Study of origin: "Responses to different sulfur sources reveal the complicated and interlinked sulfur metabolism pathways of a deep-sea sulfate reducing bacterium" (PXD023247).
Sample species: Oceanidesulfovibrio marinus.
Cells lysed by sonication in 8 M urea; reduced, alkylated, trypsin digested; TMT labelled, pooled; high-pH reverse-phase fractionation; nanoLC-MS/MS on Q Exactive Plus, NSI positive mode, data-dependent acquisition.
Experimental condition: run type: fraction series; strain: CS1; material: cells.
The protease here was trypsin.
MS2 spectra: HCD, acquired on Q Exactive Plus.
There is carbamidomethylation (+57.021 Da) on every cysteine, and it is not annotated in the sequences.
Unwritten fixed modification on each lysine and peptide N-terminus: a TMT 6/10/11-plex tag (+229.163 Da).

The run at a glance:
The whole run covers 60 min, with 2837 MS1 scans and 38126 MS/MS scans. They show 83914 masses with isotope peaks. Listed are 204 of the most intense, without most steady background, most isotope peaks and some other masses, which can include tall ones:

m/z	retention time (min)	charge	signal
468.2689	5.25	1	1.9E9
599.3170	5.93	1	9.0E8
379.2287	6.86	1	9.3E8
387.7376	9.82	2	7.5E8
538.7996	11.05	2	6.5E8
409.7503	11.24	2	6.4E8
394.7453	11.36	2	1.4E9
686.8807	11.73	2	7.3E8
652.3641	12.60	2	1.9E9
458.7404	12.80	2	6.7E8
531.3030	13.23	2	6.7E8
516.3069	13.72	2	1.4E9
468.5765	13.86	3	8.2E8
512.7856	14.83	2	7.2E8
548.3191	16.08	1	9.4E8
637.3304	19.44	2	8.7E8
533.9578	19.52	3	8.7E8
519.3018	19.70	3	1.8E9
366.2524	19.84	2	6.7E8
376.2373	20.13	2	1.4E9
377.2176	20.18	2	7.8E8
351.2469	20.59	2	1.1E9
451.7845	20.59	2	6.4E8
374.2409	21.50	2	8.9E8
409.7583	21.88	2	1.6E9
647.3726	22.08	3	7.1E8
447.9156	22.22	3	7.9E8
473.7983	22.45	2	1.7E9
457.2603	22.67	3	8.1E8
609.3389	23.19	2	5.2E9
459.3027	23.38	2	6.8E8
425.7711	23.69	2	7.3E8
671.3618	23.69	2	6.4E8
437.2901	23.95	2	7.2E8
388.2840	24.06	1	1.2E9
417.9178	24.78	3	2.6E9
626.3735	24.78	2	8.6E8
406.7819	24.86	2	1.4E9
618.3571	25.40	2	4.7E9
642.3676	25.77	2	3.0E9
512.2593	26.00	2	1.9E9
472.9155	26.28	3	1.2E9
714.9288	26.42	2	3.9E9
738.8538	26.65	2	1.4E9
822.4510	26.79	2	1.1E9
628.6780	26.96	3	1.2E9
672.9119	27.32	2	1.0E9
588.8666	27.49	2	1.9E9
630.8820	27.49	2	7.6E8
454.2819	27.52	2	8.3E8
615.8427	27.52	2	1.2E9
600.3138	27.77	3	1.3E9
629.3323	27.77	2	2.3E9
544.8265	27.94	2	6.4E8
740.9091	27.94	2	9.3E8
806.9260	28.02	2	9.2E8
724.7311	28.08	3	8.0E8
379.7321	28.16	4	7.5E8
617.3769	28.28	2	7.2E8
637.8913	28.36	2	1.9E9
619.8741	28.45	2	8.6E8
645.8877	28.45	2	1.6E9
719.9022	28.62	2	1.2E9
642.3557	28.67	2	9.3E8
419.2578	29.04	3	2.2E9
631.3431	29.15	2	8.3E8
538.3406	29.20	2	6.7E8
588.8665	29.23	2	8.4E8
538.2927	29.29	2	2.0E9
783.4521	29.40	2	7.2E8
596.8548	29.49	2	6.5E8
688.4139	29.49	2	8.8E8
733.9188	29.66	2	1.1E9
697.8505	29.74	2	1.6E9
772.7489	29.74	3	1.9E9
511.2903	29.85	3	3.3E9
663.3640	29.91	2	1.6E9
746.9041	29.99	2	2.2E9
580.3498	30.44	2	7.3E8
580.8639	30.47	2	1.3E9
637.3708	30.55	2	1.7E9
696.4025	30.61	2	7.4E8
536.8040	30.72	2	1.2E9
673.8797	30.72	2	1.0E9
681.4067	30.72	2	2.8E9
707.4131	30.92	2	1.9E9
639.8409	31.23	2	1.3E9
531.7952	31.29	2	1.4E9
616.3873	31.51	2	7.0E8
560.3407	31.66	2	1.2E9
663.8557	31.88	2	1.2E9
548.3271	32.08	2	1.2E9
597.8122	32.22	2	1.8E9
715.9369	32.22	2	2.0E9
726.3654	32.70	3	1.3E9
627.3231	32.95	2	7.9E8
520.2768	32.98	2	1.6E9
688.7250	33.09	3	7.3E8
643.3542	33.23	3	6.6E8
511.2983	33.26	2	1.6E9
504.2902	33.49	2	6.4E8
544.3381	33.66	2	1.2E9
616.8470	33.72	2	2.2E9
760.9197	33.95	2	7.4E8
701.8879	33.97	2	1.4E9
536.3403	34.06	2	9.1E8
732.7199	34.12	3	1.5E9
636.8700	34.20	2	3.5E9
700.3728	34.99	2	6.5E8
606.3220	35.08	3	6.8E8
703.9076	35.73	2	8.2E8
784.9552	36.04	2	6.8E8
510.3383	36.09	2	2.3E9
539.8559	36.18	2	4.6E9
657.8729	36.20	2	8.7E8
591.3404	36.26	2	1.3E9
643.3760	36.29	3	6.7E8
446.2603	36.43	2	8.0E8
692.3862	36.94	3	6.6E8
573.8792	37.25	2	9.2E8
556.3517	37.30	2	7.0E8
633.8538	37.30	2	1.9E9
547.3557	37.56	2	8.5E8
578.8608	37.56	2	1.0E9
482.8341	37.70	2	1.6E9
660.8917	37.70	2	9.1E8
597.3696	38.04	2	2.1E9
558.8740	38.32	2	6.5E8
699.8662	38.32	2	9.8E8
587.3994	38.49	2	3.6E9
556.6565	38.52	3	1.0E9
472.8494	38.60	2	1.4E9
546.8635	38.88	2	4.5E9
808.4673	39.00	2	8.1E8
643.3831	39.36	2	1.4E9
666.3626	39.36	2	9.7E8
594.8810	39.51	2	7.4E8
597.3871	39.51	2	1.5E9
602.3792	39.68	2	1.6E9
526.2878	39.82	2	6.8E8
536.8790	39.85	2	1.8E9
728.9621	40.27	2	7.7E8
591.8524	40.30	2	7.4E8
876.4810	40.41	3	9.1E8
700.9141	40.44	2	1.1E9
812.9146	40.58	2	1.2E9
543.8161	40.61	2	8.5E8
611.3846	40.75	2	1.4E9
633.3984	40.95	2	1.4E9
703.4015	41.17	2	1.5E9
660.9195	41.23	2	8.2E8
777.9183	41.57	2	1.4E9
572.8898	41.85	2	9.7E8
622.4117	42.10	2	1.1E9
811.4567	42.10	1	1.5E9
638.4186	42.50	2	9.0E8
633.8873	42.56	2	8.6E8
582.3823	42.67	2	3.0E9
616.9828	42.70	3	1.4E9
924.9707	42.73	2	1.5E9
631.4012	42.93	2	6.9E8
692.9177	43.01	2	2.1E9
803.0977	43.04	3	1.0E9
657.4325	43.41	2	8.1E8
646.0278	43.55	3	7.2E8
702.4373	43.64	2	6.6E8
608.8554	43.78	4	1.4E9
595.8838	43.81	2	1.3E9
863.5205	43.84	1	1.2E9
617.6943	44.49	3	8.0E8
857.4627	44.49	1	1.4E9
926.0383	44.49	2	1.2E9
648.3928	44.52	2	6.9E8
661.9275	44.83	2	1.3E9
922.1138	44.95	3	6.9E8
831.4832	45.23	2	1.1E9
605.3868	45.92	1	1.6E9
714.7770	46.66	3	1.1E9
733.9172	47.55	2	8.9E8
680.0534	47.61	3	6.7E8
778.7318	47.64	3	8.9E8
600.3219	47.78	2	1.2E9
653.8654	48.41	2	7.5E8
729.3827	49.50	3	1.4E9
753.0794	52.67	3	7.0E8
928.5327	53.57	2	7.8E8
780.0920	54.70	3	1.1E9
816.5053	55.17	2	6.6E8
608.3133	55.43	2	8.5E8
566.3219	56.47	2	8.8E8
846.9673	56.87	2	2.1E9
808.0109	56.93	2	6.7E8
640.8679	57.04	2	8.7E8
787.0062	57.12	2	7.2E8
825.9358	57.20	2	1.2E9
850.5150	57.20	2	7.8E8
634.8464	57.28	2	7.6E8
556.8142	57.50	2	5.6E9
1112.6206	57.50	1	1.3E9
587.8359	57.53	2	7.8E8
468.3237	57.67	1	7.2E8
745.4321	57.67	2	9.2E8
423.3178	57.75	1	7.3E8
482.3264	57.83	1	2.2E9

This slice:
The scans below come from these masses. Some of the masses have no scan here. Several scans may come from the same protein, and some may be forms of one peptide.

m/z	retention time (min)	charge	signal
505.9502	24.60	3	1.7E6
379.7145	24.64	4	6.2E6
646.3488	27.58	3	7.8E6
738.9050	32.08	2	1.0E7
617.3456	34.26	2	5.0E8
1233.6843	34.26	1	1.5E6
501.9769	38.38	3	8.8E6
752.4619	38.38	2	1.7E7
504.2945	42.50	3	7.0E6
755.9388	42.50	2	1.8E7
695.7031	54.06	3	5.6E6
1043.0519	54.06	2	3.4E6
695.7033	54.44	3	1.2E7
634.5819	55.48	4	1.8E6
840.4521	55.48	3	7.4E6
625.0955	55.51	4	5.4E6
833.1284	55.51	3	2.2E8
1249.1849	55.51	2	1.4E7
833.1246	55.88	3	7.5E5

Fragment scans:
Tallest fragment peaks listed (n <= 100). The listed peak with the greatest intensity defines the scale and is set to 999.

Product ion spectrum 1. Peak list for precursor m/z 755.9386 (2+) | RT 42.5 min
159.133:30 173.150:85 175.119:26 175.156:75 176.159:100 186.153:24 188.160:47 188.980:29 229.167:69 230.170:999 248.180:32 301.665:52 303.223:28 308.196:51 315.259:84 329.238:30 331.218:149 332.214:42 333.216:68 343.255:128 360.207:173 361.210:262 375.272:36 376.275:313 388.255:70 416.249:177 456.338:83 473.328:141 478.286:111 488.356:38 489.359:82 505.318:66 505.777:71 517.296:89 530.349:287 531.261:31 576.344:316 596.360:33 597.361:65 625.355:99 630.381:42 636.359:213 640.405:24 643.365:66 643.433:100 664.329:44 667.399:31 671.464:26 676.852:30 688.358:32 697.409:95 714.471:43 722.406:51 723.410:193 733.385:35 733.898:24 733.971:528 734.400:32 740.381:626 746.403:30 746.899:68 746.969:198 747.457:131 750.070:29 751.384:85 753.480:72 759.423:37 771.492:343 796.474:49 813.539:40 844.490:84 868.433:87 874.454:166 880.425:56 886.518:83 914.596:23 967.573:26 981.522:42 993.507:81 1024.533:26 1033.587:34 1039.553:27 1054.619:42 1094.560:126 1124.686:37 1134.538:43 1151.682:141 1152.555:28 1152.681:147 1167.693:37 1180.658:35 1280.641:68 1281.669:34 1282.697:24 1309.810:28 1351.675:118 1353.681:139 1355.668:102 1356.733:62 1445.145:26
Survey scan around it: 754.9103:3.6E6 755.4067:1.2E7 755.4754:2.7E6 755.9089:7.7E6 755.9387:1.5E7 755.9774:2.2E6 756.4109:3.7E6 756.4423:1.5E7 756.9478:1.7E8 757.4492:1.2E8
Fragment matches: y1 at 376.275, y2 at 473.328, y3 at 530.349, y4 at 643.433, y5 at 771.492, y6 at 886.518, y7 at 1033.587, y7 2+ at 517.296, y8 at 1180.658, b1 at 331.218, b2 at 478.286, b3 at 625.355, b4 at 740.381, b5 at 868.433, b6 at 981.522, a1 at 303.223, a3 at 597.361, whole tag at 230.170
Proposed sequence: TFFN[Deamidated]QIGPK, probability 99%

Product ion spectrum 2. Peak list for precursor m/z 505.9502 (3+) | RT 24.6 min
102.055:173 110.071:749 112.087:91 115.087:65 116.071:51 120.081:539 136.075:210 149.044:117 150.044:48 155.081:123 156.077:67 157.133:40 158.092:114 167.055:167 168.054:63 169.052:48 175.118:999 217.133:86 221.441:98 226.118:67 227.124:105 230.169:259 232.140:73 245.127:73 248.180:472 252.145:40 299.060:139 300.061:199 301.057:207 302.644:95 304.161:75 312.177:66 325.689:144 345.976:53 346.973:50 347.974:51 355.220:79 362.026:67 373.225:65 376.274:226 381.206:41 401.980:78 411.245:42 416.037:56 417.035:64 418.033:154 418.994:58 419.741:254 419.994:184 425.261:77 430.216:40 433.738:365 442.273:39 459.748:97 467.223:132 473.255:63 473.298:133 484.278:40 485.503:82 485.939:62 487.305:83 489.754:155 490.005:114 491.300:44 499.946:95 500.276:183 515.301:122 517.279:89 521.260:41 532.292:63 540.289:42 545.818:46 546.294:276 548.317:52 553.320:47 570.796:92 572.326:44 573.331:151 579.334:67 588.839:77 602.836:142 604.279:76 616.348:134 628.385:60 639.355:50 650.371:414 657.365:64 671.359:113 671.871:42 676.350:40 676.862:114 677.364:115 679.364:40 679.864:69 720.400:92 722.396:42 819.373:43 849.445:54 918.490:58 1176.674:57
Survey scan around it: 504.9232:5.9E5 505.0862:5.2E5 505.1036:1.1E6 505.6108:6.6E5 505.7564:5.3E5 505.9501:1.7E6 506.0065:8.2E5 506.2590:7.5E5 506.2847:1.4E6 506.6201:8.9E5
Fragment matches: y1 at 175.118, y2 at 312.177, y3 at 425.261, y4 at 553.320, y5 at 650.371, y5 2+ at 325.689, b5 2+ at 433.738, b7 2+ at 546.294, b8 2+ at 602.836, b9 2+ at 671.359, y1-NH3 at 158.092, y6-H2O 2+ at 381.206, b3-NH3 at 573.331, b4-NH3 at 720.400, b5-NH3 at 849.445, b6-H2O 2+ at 473.255, prec-H2O 3+ at 499.946, prec-NH3 3+ at 500.276, immonium E at 102.055, immonium H at 110.071, immonium R-NH3 at 112.087, immonium F at 120.081, whole tag at 230.169
Proposed sequence: RFGFEPQLHR, probability 98%

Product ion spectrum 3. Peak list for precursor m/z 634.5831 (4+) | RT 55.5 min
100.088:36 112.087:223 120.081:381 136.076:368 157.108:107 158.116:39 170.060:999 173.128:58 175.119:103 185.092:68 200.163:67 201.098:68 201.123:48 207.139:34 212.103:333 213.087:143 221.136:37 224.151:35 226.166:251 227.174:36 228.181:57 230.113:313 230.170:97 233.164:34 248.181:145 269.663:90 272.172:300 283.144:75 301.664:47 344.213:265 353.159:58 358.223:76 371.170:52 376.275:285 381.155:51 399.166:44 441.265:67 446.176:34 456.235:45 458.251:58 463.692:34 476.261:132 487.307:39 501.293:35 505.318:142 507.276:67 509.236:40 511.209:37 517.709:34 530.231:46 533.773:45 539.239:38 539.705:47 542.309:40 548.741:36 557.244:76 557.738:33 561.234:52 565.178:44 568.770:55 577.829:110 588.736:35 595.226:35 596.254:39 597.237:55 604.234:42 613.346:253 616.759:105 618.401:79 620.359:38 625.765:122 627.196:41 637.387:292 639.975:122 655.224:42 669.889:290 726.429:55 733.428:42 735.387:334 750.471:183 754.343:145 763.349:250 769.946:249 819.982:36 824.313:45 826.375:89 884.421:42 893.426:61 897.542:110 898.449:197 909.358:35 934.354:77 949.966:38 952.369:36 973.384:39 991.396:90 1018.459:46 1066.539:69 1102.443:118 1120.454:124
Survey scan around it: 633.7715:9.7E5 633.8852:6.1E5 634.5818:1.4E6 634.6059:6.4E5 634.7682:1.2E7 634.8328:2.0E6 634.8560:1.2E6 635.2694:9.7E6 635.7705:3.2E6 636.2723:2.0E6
Fragment matches: y1 at 376.275, y2 at 505.318, y3 at 618.401, y4 at 733.428, y11 2+ at 763.349, y13 2+ at 893.426, y14 2+ at 949.966, b1 at 344.213, b2 at 441.265, b4 at 637.387, b5 at 750.471, b6 at 897.542, y2-H2O at 487.307, y11-H2O 2+ at 754.343, y13-H2O 2+ at 884.421, b4-NH3 at 620.359, immonium F at 120.081, whole tag at 230.170
Proposed sequence: NPPVIFIPNLDGEEDLEK with a calcium ion in place of two protons (+37.947 Da) (unlocalised), probability 90%

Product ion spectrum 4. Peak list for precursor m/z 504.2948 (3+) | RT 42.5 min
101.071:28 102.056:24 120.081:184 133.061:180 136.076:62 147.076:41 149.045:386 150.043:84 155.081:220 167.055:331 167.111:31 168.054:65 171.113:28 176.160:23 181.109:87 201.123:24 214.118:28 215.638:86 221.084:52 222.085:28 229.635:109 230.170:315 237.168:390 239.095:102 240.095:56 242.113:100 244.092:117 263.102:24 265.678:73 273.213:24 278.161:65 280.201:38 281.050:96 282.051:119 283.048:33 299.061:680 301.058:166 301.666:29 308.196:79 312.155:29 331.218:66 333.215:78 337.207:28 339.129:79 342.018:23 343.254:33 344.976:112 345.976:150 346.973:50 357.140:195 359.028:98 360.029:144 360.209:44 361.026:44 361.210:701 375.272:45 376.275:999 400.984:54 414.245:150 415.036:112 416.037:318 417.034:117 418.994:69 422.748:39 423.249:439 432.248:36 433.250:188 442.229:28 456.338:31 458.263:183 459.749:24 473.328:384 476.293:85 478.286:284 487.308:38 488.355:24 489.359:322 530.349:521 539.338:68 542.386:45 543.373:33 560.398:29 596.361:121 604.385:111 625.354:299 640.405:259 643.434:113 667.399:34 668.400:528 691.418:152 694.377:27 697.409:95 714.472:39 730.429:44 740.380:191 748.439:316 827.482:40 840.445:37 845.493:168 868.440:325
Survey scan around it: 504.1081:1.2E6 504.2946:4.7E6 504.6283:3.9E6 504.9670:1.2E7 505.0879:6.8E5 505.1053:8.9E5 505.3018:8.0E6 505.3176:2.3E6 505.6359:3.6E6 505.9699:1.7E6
The same neutral mass as scan 1, in a different charge state and at about the same time. Recurring here: that scan's b2, b3, b4, b5, y1, y2, y3 and y4.
Fragment matches: y1 at 376.275, y2 at 473.328, y2 2+ at 237.168, y3 at 530.349, y3 2+ at 265.678, y4 at 643.434, b1 at 331.218, b2 at 478.286, b3 at 625.354, b4 at 740.380, b5 at 868.440, a5 at 840.445, immonium Q at 101.071, immonium F at 120.081, whole tag at 230.170
Proposed sequence: TFFN[Deamidated]QIGPK, probability 99%

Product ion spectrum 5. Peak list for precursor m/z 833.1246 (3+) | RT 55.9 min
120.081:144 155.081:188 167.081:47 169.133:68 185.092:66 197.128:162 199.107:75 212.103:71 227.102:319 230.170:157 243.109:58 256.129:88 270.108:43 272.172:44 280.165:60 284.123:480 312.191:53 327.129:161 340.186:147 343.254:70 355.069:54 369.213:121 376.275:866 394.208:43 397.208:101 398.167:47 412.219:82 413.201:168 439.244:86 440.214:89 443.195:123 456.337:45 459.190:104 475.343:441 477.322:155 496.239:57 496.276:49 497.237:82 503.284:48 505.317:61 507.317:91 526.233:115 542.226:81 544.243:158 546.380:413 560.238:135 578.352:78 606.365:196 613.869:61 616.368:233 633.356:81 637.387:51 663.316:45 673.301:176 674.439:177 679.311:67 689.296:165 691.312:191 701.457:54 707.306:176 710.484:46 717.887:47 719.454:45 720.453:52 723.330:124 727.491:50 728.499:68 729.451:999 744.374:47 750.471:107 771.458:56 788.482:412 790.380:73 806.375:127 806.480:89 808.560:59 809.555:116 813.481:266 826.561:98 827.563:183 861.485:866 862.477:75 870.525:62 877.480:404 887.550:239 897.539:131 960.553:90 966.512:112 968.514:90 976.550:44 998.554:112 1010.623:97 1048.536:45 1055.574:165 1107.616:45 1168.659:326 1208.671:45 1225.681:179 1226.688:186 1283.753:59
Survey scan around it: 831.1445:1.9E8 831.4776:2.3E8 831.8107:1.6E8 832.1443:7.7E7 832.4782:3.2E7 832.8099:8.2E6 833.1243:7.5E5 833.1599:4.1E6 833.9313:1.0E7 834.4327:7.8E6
Against scan 3, this peptide measures about 37.95 Da lighter. Recurring here: that scan's b4, b5, b6, y1 and y2. Shifted by that mass, divided by the ion's charge: scan 3's y11 2+ to 744.374.
Fragment matches: y1 at 376.275, y2 at 505.317, y5 at 862.477, y7 at 1048.536, y11 2+ at 744.374, b4 at 637.387, b5 at 750.471, b6 at 897.539, b7 at 1010.623, immonium F at 120.081, whole tag at 230.170
Proposed sequence: NPPVIFIPNLDGEEDLEK, probability 90%

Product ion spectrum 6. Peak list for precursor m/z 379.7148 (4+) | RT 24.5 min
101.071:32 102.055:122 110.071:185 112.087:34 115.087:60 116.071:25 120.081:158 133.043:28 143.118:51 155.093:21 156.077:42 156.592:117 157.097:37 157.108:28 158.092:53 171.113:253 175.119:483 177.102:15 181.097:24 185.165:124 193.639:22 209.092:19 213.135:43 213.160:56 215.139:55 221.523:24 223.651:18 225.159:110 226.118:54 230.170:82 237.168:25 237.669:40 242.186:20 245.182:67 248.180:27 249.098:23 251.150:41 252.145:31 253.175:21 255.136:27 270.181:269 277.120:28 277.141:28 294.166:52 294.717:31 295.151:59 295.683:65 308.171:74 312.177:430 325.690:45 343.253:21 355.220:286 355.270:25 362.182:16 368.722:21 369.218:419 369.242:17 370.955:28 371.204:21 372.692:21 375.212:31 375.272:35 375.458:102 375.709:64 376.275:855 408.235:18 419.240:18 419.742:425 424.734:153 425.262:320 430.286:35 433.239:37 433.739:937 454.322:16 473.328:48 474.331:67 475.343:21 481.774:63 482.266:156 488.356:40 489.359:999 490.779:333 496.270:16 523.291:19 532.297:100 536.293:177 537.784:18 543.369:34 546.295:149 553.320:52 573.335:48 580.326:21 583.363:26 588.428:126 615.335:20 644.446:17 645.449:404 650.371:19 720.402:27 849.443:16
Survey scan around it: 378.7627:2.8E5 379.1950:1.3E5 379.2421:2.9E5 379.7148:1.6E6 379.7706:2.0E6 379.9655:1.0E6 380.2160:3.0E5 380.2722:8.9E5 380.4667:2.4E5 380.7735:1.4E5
The same neutral mass as scan 2, in a different charge state and at about the same time. Shared peaks include that scan's b5 2+, b7 2+, y1, y2, y3, y4, y5 and y5 2+.
Fragment matches: y1 at 175.119, y2 at 312.177, y2 2+ at 156.592, y3 at 425.262, y3 2+ at 213.135, y4 at 553.320, y5 at 650.371, y5 2+ at 325.690, b1 2+ at 193.639, b3 2+ at 295.683, b4 2+ at 369.218, b5 2+ at 433.739, b6 2+ at 482.266, b7 2+ at 546.295, y1-H2O at 157.108, y1-NH3 at 158.092, y2-H2O at 294.166, y2-NH3 at 295.151, y3-NH3 at 408.235, y4-NH3 at 536.293, b3-NH3 at 573.335, b4-NH3 at 720.402, b5-NH3 at 849.443, b5-H2O 2+ at 424.734, b7-NH3 2+ at 537.784, prec-H2O 4+ at 375.212, prec-NH3 4+ at 375.458, int. PQ at 226.118, int. LH at 251.150, int. FE at 277.120, immonium Q at 101.071, immonium E at 102.055, immonium H at 110.071, immonium R-NH3 at 112.087, immonium F at 120.081, whole tag at 230.170, prec-NH3 4+ 13C at 375.709
Proposed sequence: RFGFEPQLHR, probability 99%

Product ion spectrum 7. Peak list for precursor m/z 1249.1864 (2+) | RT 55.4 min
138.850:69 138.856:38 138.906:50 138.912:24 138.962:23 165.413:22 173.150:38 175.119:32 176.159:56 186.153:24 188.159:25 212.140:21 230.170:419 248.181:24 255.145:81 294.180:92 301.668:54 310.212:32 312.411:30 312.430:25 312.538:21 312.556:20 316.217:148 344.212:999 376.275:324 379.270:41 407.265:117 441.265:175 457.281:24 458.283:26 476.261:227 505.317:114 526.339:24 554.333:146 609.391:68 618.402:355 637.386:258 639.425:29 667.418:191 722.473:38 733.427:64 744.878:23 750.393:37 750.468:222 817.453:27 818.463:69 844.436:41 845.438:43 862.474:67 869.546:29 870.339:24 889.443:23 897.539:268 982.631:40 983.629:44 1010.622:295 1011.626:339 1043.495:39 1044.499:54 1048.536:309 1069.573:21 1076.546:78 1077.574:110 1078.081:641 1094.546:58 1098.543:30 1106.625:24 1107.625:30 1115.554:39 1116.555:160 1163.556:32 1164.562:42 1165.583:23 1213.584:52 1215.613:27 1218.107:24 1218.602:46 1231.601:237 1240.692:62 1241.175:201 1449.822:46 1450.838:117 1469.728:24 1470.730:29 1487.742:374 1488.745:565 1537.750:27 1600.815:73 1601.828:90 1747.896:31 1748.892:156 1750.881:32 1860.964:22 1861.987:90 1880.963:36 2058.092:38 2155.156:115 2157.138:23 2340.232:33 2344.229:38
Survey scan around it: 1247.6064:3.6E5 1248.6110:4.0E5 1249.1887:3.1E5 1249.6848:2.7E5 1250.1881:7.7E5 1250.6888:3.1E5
The same neutral mass as scan 5, in a different charge state and at about the same time. Shared peaks include scan 5's b4, b5, b6, b7, y1, y2, y5 and y7.
Fragment matches: y1 at 376.275, y2 at 505.317, y3 at 618.402, y4 at 733.427, y5 at 862.474, y7 at 1048.536, y8 at 1163.556, y11 at 1487.742, y12 at 1600.815, y13 at 1747.896, y14 at 1860.964, y17 2+ at 1077.574, b1 at 344.212, b2 at 441.265, b4 at 637.386, b5 at 750.468, b6 at 897.539, b7 at 1010.622, b11 at 1449.822, y5-NH3 at 845.438, y11-H2O at 1469.728, a1 at 316.217, a4 at 609.391, a5 at 722.473, a6 at 869.546, a7 at 982.631, int. PPV at 294.180, int. PVI at 310.212, int. PPVI at 407.265, int. PVIF at 457.281, int. PPVIF at 554.333, int. PPVIFI at 667.418, whole tag at 230.170, a7 13C at 983.629, b7 13C at 1011.626, y8 13C at 1164.562, y11-H2O 13C at 1470.730, y11 13C at 1488.745, y12 13C at 1601.828
Proposed sequence: NPPVIFIPNLDGEEDLEK, probability 99%

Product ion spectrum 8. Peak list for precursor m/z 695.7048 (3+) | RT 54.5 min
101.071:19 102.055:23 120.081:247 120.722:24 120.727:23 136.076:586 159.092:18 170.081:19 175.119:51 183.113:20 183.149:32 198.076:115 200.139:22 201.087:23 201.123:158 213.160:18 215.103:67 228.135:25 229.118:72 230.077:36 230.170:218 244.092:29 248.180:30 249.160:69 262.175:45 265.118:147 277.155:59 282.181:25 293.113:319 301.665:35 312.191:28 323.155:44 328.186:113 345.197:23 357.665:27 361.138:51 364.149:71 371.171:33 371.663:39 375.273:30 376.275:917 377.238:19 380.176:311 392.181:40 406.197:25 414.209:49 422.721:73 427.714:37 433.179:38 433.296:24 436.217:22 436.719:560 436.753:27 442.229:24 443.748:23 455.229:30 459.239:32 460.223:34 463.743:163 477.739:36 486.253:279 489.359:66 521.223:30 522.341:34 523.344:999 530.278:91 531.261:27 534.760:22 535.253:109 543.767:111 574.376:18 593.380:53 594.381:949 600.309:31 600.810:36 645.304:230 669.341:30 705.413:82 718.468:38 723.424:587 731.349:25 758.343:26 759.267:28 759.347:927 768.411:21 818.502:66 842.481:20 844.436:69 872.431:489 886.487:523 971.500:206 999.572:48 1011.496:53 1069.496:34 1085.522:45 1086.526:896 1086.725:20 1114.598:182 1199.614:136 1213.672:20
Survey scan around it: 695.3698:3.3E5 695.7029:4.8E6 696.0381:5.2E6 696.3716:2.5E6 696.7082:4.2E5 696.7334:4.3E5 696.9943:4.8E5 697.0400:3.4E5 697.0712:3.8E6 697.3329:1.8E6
Fragment matches: y1 at 376.275, y2 at 523.344, y2 2+ at 262.175, y3 at 594.381, y4 at 723.424, y5 at 886.487, y5 2+ at 443.748, y6 at 999.572, y7 at 1114.598, y8 at 1213.672, b1 at 345.197, b2 at 459.239, b3 at 530.278, b4 at 645.304, b5 at 759.347, b6 at 872.431, b7 at 971.500, b8 at 1086.526, b9 at 1199.614, y4-H2O at 705.413, b8-NH3 at 1069.496, a5 at 731.349, a6 at 844.436, int. NL-CO at 200.139, int. EA at 201.087, int. DI-CO at 201.123, int. LV at 213.160, int. VD at 215.103, int. NL at 228.135, int. DI at 229.118, int. N[Deamidated]N at 230.077, int. IY-CO at 249.160, int. YE-CO at 265.118, int. IY at 277.155, int. YE at 293.113, int. LVD at 328.186, int. YEA at 364.149, int. DIY at 392.181, int. IYE at 406.197, int. N[Deamidated]NLV at 442.229, int. DIYE at 521.223, immonium E at 102.055, immonium F at 120.081, immonium Y at 136.076, whole tag at 230.170
Proposed sequence: DNAN[Deamidated]NLVDIYEAFK, probability 60%; DN[Deamidated]ANNLVDIYEAFK, probability 35%

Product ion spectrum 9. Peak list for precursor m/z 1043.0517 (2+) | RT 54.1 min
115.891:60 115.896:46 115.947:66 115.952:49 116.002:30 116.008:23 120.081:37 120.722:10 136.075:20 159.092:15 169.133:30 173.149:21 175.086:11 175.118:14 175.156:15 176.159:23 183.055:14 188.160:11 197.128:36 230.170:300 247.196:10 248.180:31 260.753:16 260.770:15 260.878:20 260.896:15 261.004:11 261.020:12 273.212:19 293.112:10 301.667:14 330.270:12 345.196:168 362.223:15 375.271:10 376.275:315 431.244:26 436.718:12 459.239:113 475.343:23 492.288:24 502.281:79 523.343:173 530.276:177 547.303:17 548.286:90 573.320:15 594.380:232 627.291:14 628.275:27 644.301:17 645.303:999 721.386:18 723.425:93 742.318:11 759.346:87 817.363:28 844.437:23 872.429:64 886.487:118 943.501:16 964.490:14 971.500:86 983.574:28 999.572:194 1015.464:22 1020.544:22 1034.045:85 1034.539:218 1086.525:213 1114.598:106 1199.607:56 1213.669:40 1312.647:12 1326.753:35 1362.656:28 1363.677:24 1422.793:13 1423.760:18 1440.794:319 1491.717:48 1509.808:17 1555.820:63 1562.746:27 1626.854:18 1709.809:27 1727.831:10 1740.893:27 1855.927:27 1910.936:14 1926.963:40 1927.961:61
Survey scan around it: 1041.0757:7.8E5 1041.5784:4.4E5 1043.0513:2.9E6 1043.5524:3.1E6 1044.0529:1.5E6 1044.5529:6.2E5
Fragment matches: y1 at 376.275, y2 at 523.343, y3 at 594.380, y4 at 723.425, y5 at 886.487, y6 at 999.572, y7 at 1114.598, y8 at 1213.669, y9 at 1326.753, y10 at 1440.794, y11 at 1555.820, y12 at 1626.854, y13 at 1740.893, b1 at 345.196, b2 at 459.239, b3 at 530.276, b4 at 645.303, b5 at 759.346, b6 at 872.429, b7 at 971.500, b8 at 1086.525, b9 at 1199.607, b11 at 1491.717, b12 at 1562.746, b13 at 1709.809, y10-H2O at 1422.793, y10-NH3 at 1423.760, b4-H2O at 627.291, b4-NH3 at 628.275, b5-NH3 at 742.318, a2 at 431.244, a3 at 502.281, a6 at 844.437, a7 at 943.501, prec-H2O 2+ at 1034.045, prec-NH3 2+ at 1034.539, int. YE at 293.112, immonium F at 120.081, immonium Y at 136.075, whole tag at 230.170
Proposed sequence: DNAN[Deamidated]NLVDIYEAFK, probability 99%

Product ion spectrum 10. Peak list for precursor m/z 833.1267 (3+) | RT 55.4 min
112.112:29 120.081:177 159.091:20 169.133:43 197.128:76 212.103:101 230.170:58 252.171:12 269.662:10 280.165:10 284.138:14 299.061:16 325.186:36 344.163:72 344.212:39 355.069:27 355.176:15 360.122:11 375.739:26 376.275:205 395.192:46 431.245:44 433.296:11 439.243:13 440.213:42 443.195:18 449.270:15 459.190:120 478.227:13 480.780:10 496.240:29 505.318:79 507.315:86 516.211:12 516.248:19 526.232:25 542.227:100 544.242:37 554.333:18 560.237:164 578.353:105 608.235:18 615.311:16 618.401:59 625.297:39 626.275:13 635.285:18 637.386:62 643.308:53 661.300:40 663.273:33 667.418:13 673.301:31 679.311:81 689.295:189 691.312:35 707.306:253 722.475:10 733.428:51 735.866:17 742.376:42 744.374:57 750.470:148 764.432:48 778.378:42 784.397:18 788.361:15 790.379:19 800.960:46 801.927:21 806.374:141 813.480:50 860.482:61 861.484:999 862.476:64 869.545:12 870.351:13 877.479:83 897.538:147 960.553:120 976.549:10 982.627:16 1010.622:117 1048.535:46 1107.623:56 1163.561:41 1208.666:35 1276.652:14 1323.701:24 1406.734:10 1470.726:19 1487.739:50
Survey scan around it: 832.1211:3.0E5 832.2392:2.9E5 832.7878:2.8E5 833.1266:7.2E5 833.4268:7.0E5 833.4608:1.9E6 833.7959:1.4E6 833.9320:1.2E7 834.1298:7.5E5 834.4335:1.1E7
The same neutral mass as scan 7, at another charge and at about the same time. Shared peaks include that scan's y1, y2, y3, y4, y5, y7, y8 and y11.
Fragment matches: y1 at 376.275, y2 at 505.318, y3 at 618.401, y4 at 733.428, y5 at 862.476, y7 at 1048.535, y8 at 1163.561, y9 at 1276.652, y11 at 1487.739, y11 2+ at 744.374, b1 at 344.212, b4 at 637.386, b5 at 750.470, b6 at 897.538, b7 at 1010.622, y11-NH3 at 1470.726, y11-NH3 2+ at 735.866, a5 at 722.475, a6 at 869.545, a7 at 982.627, int. IPN at 325.186, int. PNLD at 440.213, int. PPVIF at 554.333, int. PNLDGE at 626.275, int. PPVIFI at 667.418, immonium F at 120.081, whole tag at 230.170
Proposed sequence: NPPVIFIPNLDGEEDLEK, probability 99%

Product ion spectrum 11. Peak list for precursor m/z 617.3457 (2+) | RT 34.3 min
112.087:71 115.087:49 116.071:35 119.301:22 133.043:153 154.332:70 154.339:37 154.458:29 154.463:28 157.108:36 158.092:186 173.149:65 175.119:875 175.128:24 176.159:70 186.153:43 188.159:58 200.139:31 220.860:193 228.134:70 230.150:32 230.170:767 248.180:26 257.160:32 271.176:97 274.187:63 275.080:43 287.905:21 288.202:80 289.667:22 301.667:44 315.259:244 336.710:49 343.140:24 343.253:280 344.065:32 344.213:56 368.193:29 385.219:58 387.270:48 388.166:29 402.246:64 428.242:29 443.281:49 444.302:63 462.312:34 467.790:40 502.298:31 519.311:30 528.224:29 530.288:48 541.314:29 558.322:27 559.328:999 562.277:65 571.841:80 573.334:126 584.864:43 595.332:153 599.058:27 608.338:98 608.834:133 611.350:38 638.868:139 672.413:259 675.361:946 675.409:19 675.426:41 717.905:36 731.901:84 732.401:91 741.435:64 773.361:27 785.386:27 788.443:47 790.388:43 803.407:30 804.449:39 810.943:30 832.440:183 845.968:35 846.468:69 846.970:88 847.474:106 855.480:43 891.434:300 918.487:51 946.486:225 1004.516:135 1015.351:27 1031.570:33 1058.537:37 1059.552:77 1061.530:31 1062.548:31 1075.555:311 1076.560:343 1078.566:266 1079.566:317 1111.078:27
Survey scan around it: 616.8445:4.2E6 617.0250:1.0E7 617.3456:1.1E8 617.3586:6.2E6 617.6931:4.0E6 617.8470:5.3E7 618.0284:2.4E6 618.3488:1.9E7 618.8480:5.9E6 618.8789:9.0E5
Fragment matches: y1 at 175.119, y2 at 288.202, y3 at 402.246, y4 at 562.277, y5 at 675.361, y6 at 790.388, y7 at 891.434, b1 at 343.253, b2 at 444.302, b3 at 559.328, b4 at 672.413, b5 at 832.440, b6 at 946.486, y1-H2O at 157.108, y1-NH3 at 158.092, y2-NH3 at 271.176, y3-NH3 at 385.219, y6-NH3 at 773.361, b3-H2O at 541.314, a1 at 315.259, a5 at 804.449, a6 at 918.487, prec-H2O 2+ at 608.338, prec-NH3 2+ at 608.834, int. NL-CO at 200.139, int. NL at 228.134, int. CN at 275.080, int. LCN at 388.166, immonium R-NH3 at 112.087, immonium C(cam) at 133.043, whole tag at 230.170
Proposed sequence: ITDLCNLR, probability 99%

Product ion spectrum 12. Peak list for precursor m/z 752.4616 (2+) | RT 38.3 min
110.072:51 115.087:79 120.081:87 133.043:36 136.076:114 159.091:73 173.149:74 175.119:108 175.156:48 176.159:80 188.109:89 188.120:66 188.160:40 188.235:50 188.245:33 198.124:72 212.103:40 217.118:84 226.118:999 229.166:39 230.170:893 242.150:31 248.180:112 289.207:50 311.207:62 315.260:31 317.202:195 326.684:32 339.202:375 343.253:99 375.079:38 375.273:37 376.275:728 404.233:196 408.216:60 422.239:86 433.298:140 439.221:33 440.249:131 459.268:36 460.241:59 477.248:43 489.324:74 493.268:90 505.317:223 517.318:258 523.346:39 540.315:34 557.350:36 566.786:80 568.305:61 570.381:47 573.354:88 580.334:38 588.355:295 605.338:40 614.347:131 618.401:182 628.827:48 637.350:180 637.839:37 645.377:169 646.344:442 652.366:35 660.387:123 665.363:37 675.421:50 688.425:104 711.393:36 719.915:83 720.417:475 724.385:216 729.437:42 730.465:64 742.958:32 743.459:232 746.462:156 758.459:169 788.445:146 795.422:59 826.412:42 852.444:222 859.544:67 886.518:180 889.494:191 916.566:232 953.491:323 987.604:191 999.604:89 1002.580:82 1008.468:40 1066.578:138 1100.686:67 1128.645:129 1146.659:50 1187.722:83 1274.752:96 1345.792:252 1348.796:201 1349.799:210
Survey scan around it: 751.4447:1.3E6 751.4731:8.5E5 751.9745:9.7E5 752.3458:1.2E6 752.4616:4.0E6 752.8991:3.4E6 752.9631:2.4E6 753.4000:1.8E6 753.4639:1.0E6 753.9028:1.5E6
Fragment matches: y1 at 376.275, y2 at 505.317, y3 at 618.401, y4 at 746.462, y5 at 859.544, y6 at 916.566, y7 at 987.604, y8 at 1100.686, y9 at 1187.722, b1 at 317.202, b2 at 404.233, b3 at 517.318, b4 at 588.355, b5 at 645.377, b6 at 758.459, b7 at 886.518, b8 at 999.604, b9 at 1128.645, y4-NH3 at 729.437, a1 at 289.207, a3 at 489.324, a6 at 730.465, prec-H2O 2+ at 743.459, int. LAG at 242.150, whole tag at 230.170
Proposed sequence: SSLAGLQLEK, probability 99%

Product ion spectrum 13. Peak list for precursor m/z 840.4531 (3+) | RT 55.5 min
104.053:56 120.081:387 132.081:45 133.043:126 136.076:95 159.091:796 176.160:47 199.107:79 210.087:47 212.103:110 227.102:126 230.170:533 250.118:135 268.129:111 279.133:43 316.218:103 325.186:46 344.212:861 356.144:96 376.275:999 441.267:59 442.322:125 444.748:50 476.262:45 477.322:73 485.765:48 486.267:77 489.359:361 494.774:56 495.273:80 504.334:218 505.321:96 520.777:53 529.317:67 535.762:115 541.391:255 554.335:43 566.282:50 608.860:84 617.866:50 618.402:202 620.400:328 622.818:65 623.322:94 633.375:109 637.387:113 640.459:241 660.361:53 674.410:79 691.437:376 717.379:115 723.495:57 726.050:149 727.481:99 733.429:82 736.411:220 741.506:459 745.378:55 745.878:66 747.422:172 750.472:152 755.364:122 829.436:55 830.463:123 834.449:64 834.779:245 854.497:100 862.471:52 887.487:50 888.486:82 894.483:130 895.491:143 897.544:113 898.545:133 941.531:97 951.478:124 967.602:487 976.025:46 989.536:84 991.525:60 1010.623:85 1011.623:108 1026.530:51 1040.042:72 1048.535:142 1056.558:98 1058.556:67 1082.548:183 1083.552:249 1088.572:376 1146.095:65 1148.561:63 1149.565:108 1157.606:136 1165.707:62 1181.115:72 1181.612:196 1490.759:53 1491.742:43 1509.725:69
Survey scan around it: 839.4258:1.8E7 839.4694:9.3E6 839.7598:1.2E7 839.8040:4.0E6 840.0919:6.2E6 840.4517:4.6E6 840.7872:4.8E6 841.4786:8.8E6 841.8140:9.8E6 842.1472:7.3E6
Against scan 10, the neutral mass is about 21.98 Da heavier. Recurring here: scan 10's b6, b7, y1, y2, y3, y4, y5 and y7. Moved by the same mass, divided by the ion's charge: that scan's y11 to 1509.725, y11 2+ to 755.364.
Fragment matches: y1 at 376.275, y2 at 505.321, y3 at 618.402, y4 at 733.429, y5 at 862.471, y7 at 1048.535, y11 at 1509.725, y11 2+ at 755.364, y16 2+ at 1040.042, y17 2+ at 1088.572, y17 3+ at 726.050, b1 at 344.212, b2 at 441.267, b4 at 637.387, b5 at 750.472, b6 at 897.544, b7 at 1010.623, a1 at 316.218, prec-H2O 3+ at 834.449, prec-NH3 3+ at 834.779, int. IPN at 325.186, int. PPVIF at 554.335, immonium F at 120.081, whole tag at 230.170, b7 13C at 1011.623
Proposed sequence: NPPVIFIPNLDGEEDLEK with a sodium ion in place of a proton (+21.982 Da); the site is not settled, probability 90%

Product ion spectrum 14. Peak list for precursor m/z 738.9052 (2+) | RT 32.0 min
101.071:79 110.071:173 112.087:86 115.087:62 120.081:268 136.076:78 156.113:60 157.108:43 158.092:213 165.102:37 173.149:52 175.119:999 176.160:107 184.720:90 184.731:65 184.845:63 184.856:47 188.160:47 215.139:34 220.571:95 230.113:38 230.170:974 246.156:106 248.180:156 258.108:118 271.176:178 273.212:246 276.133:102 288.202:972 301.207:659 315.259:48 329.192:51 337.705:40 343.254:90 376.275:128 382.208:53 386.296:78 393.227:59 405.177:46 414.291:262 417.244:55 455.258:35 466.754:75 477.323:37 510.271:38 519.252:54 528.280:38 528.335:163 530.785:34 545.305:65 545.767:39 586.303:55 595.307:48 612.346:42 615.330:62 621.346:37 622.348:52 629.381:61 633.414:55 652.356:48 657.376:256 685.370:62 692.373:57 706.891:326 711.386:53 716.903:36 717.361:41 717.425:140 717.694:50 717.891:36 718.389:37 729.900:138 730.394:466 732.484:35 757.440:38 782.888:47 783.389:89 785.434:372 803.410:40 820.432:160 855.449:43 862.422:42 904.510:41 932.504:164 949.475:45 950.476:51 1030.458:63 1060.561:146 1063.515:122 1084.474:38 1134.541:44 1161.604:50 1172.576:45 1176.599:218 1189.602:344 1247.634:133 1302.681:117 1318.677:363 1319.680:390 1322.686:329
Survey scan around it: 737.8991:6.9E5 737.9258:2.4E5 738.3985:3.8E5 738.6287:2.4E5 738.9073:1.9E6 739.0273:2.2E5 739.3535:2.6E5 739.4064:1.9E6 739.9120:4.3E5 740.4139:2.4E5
Fragment matches: y1 at 175.119, y2 at 288.202, y3 at 417.244, y4 at 545.305, y5 at 692.373, y6 at 820.432, y7 at 949.475, y8 at 1063.515, y9 at 1176.599, b1 at 301.207, b2 at 414.291, b3 at 528.335, b4 at 657.376, b5 at 785.434, b6 at 932.504, b7 at 1060.561, b8 at 1189.602, b9 at 1302.681, y1-H2O at 157.108, y1-NH3 at 158.092, y2-NH3 at 271.176, y4-NH3 at 528.280, y6-NH3 at 803.410, b8-NH3 at 1172.576, a1 at 273.212, a2 at 386.296, a4 at 629.381, a5 at 757.440, a6 at 904.510, a8 at 1161.604, prec-H2O 2+ at 729.900, prec-NH3 2+ at 730.394, int. EQ-CO at 230.113, int. EQ at 258.108, int. QF at 276.133, int. EQF at 405.177, immonium Q at 101.071, immonium R-NH3 at 112.087, immonium F at 120.081, whole tag at 230.170, y7 13C at 950.476
Proposed sequence: ALNEQFQELR, probability 99%

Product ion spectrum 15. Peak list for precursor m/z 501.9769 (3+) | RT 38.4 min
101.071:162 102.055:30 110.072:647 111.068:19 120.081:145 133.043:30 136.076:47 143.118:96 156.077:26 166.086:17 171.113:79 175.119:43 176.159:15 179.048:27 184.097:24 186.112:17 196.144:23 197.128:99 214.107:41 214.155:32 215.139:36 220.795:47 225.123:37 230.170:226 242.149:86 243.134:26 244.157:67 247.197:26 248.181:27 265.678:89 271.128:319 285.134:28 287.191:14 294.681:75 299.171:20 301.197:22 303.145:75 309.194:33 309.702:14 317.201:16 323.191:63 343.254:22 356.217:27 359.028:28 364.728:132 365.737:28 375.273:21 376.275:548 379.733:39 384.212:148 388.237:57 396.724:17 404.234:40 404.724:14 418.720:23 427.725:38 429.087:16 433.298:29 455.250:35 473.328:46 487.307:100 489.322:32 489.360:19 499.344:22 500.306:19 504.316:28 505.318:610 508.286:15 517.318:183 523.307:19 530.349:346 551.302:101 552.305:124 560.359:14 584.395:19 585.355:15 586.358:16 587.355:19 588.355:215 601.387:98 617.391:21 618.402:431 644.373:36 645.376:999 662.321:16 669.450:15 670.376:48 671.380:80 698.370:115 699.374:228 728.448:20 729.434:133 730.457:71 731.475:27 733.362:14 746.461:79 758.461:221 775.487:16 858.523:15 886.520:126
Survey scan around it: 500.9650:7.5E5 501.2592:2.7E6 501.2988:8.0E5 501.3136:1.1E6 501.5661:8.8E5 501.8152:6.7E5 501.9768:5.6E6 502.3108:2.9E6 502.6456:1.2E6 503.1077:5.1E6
Same neutral mass as scan 12, in a different charge state and at about the same time. Shared peaks include that scan's b4, b5, b6, b7, y1, y2, y3 and y4.
Fragment matches: y1 at 376.275, y2 at 505.318, y3 at 618.402, y3 2+ at 309.702, y4 at 746.461, b1 at 317.201, b2 at 404.234, b3 at 517.318, b4 at 588.355, b5 at 645.376, b6 at 758.461, b7 at 886.520, y2-H2O at 487.307, y2-H2O 2+ at 244.157, y4-H2O at 728.448, y4-NH3 at 729.434, y4-H2O 2+ at 364.728, y9-H2O 2+ at 585.355, a3 at 489.322, a4 at 560.359, a7 at 858.523, int. GL-CO at 143.118, int. GL at 171.113, int. LQ-CO at 214.155, int. LE-CO at 215.139, int. LE-H2O at 225.123, int. LQ at 242.149, int. LE at 243.134, int. GLQ at 299.171, immonium Q at 101.071, immonium E at 102.055, whole tag at 230.170
Proposed sequence: SSLAGLQLEK, probability 99%

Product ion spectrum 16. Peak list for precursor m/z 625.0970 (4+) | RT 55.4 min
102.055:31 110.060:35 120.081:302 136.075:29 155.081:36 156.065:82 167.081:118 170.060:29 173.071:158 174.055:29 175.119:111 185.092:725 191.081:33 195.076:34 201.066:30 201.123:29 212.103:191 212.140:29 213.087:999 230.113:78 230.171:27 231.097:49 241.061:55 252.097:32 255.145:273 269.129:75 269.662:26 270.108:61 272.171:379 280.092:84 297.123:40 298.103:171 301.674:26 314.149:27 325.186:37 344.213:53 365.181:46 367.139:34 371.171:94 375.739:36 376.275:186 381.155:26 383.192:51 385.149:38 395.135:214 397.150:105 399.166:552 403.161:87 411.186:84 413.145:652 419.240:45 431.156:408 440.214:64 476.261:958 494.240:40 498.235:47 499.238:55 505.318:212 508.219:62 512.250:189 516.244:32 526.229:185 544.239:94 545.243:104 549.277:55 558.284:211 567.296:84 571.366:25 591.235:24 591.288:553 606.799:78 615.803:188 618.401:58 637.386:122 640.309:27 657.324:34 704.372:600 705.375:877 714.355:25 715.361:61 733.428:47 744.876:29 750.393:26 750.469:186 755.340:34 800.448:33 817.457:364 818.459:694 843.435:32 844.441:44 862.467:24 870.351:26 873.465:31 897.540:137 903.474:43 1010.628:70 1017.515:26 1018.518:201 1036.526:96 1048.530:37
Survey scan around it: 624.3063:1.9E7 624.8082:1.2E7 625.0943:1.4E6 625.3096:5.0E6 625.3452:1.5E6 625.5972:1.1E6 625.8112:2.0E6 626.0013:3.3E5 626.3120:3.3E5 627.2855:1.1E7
Same neutral mass as scan 10, at another charge and at about the same time. Shared peaks include that scan's b6, b7, y1, y2, y3, y4, y5 and y7.
Fragment matches: y1 at 376.275, y2 at 505.318, y3 at 618.401, y4 at 733.428, y5 at 862.467, y7 at 1048.530, b1 at 344.213, b4 at 637.386, b5 at 750.469, b6 at 897.540, b7 at 1010.628, immonium E at 102.055, immonium F at 120.081, whole tag at 230.171
Proposed sequence: NPPVIFIPNLDGEEDLEK, probability 90%

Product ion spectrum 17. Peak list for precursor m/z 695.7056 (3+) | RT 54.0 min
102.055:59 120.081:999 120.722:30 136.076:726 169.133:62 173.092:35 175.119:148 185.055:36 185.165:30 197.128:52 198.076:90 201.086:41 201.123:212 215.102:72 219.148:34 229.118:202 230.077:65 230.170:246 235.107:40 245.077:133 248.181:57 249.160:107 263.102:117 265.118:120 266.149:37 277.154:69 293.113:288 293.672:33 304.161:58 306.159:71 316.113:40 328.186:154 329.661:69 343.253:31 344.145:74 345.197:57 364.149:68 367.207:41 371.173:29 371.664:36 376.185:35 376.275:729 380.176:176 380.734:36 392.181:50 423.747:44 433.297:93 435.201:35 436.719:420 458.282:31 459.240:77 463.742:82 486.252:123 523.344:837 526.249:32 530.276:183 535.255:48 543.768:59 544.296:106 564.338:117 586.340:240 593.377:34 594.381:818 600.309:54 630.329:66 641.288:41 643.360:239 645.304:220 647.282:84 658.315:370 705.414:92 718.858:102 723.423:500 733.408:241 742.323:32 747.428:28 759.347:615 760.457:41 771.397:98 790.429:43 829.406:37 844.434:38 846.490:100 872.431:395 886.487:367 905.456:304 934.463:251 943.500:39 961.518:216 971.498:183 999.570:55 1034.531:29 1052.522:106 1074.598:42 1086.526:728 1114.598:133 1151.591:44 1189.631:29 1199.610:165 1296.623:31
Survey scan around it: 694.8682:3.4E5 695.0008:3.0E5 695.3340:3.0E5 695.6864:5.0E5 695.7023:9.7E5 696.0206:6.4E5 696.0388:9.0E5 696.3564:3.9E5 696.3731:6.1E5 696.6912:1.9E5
Same neutral mass as scan 9, at another charge and at about the same time. The peaks in common include that scan's b9, y1, y2, y3, y4, y5, y6 and y7.
Fragment matches: y1 at 376.275, y2 at 523.344, y3 at 594.381, y4 at 723.423, y5 at 886.487, y6 at 999.570, y7 at 1114.598, b1 at 345.197, b2 at 459.240, b3 at 530.276, b4 at 645.304, b5 at 759.347, b6 at 872.431, b7 at 971.498, b8 at 1086.526, b9 at 1199.610, y4-H2O at 705.414, b5-NH3 at 742.323, a6 at 844.434, a7 at 943.500, int. EA-CO at 173.092, int. EA at 201.086, int. DI-CO at 201.123, int. VD at 215.102, int. DI at 229.118, int. N[Deamidated]N at 230.077, int. IY-CO at 249.160, int. YE-CO at 265.118, int. IY at 277.154, int. YE at 293.113, int. LVD at 328.186, int. YEA at 364.149, int. DIY at 392.181, immonium E at 102.055, immonium F at 120.081, immonium Y at 136.076, whole tag at 230.170
Proposed sequence: DNAN[Deamidated]NLVDIYEAFK, probability 98%

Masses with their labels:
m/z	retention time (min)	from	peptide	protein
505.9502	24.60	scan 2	RFGFEPQLHR	Radical SAM protein (A0ABX6NEE4)
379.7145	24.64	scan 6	RFGFEPQLHR	Radical SAM protein (A0ABX6NEE4)
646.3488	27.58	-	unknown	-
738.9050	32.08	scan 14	ALNEQFQELR	Radical SAM protein (A0ABX6NEE4)
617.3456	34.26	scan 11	ITDLCNLR	Radical SAM protein (A0ABX6NEE4)
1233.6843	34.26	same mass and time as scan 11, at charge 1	ITDLCNLR	Radical SAM protein (A0ABX6NEE4)
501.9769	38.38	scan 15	SSLAGLQLEK	Radical SAM protein (A0ABX6NEE4)
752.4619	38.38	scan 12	SSLAGLQLEK	Radical SAM protein (A0ABX6NEE4)
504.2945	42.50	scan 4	TFFN[Deamidated]QIGPK	Radical SAM protein (A0ABX6NEE4)
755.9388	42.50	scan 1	TFFN[Deamidated]QIGPK	Radical SAM protein (A0ABX6NEE4)
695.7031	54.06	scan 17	DNAN[Deamidated]NLVDIYEAFK	Radical SAM protein (A0ABX6NEE4)
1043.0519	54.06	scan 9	DNAN[Deamidated]NLVDIYEAFK	Radical SAM protein (A0ABX6NEE4)
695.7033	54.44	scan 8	DNAN[Deamidated]NLVDIYEAFK (site uncertain)	Radical SAM protein (A0ABX6NEE4)
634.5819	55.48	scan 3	NPPVIFIPNLDGEEDLEK and a calcium ion in place of two protons (+37.947 Da), position not fixed by the fragments	Radical SAM protein (A0ABX6NEE4)
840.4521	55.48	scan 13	NPPVIFIPNLDGEEDLEK and a sodium ion in place of a proton (+21.982 Da), position not fixed by the fragments	Radical SAM protein (A0ABX6NEE4)
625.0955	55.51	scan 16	NPPVIFIPNLDGEEDLEK	Radical SAM protein (A0ABX6NEE4)
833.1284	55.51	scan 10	NPPVIFIPNLDGEEDLEK	Radical SAM protein (A0ABX6NEE4)
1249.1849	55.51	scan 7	NPPVIFIPNLDGEEDLEK	Radical SAM protein (A0ABX6NEE4)
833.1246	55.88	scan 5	NPPVIFIPNLDGEEDLEK	Radical SAM protein (A0ABX6NEE4)

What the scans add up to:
- Scans 1, 2, 3, 4, 5, 6, 7, 8, 9, 10, 11, 12, 13, 14, 15, 16 and 17: 7 peptides of Radical SAM protein (E8L03_05555, A0ABX6NEE4). These scans cover residues 27-45, 61-68, 223-236, 265-274, 287-296 and 304-321 of its 403 residues.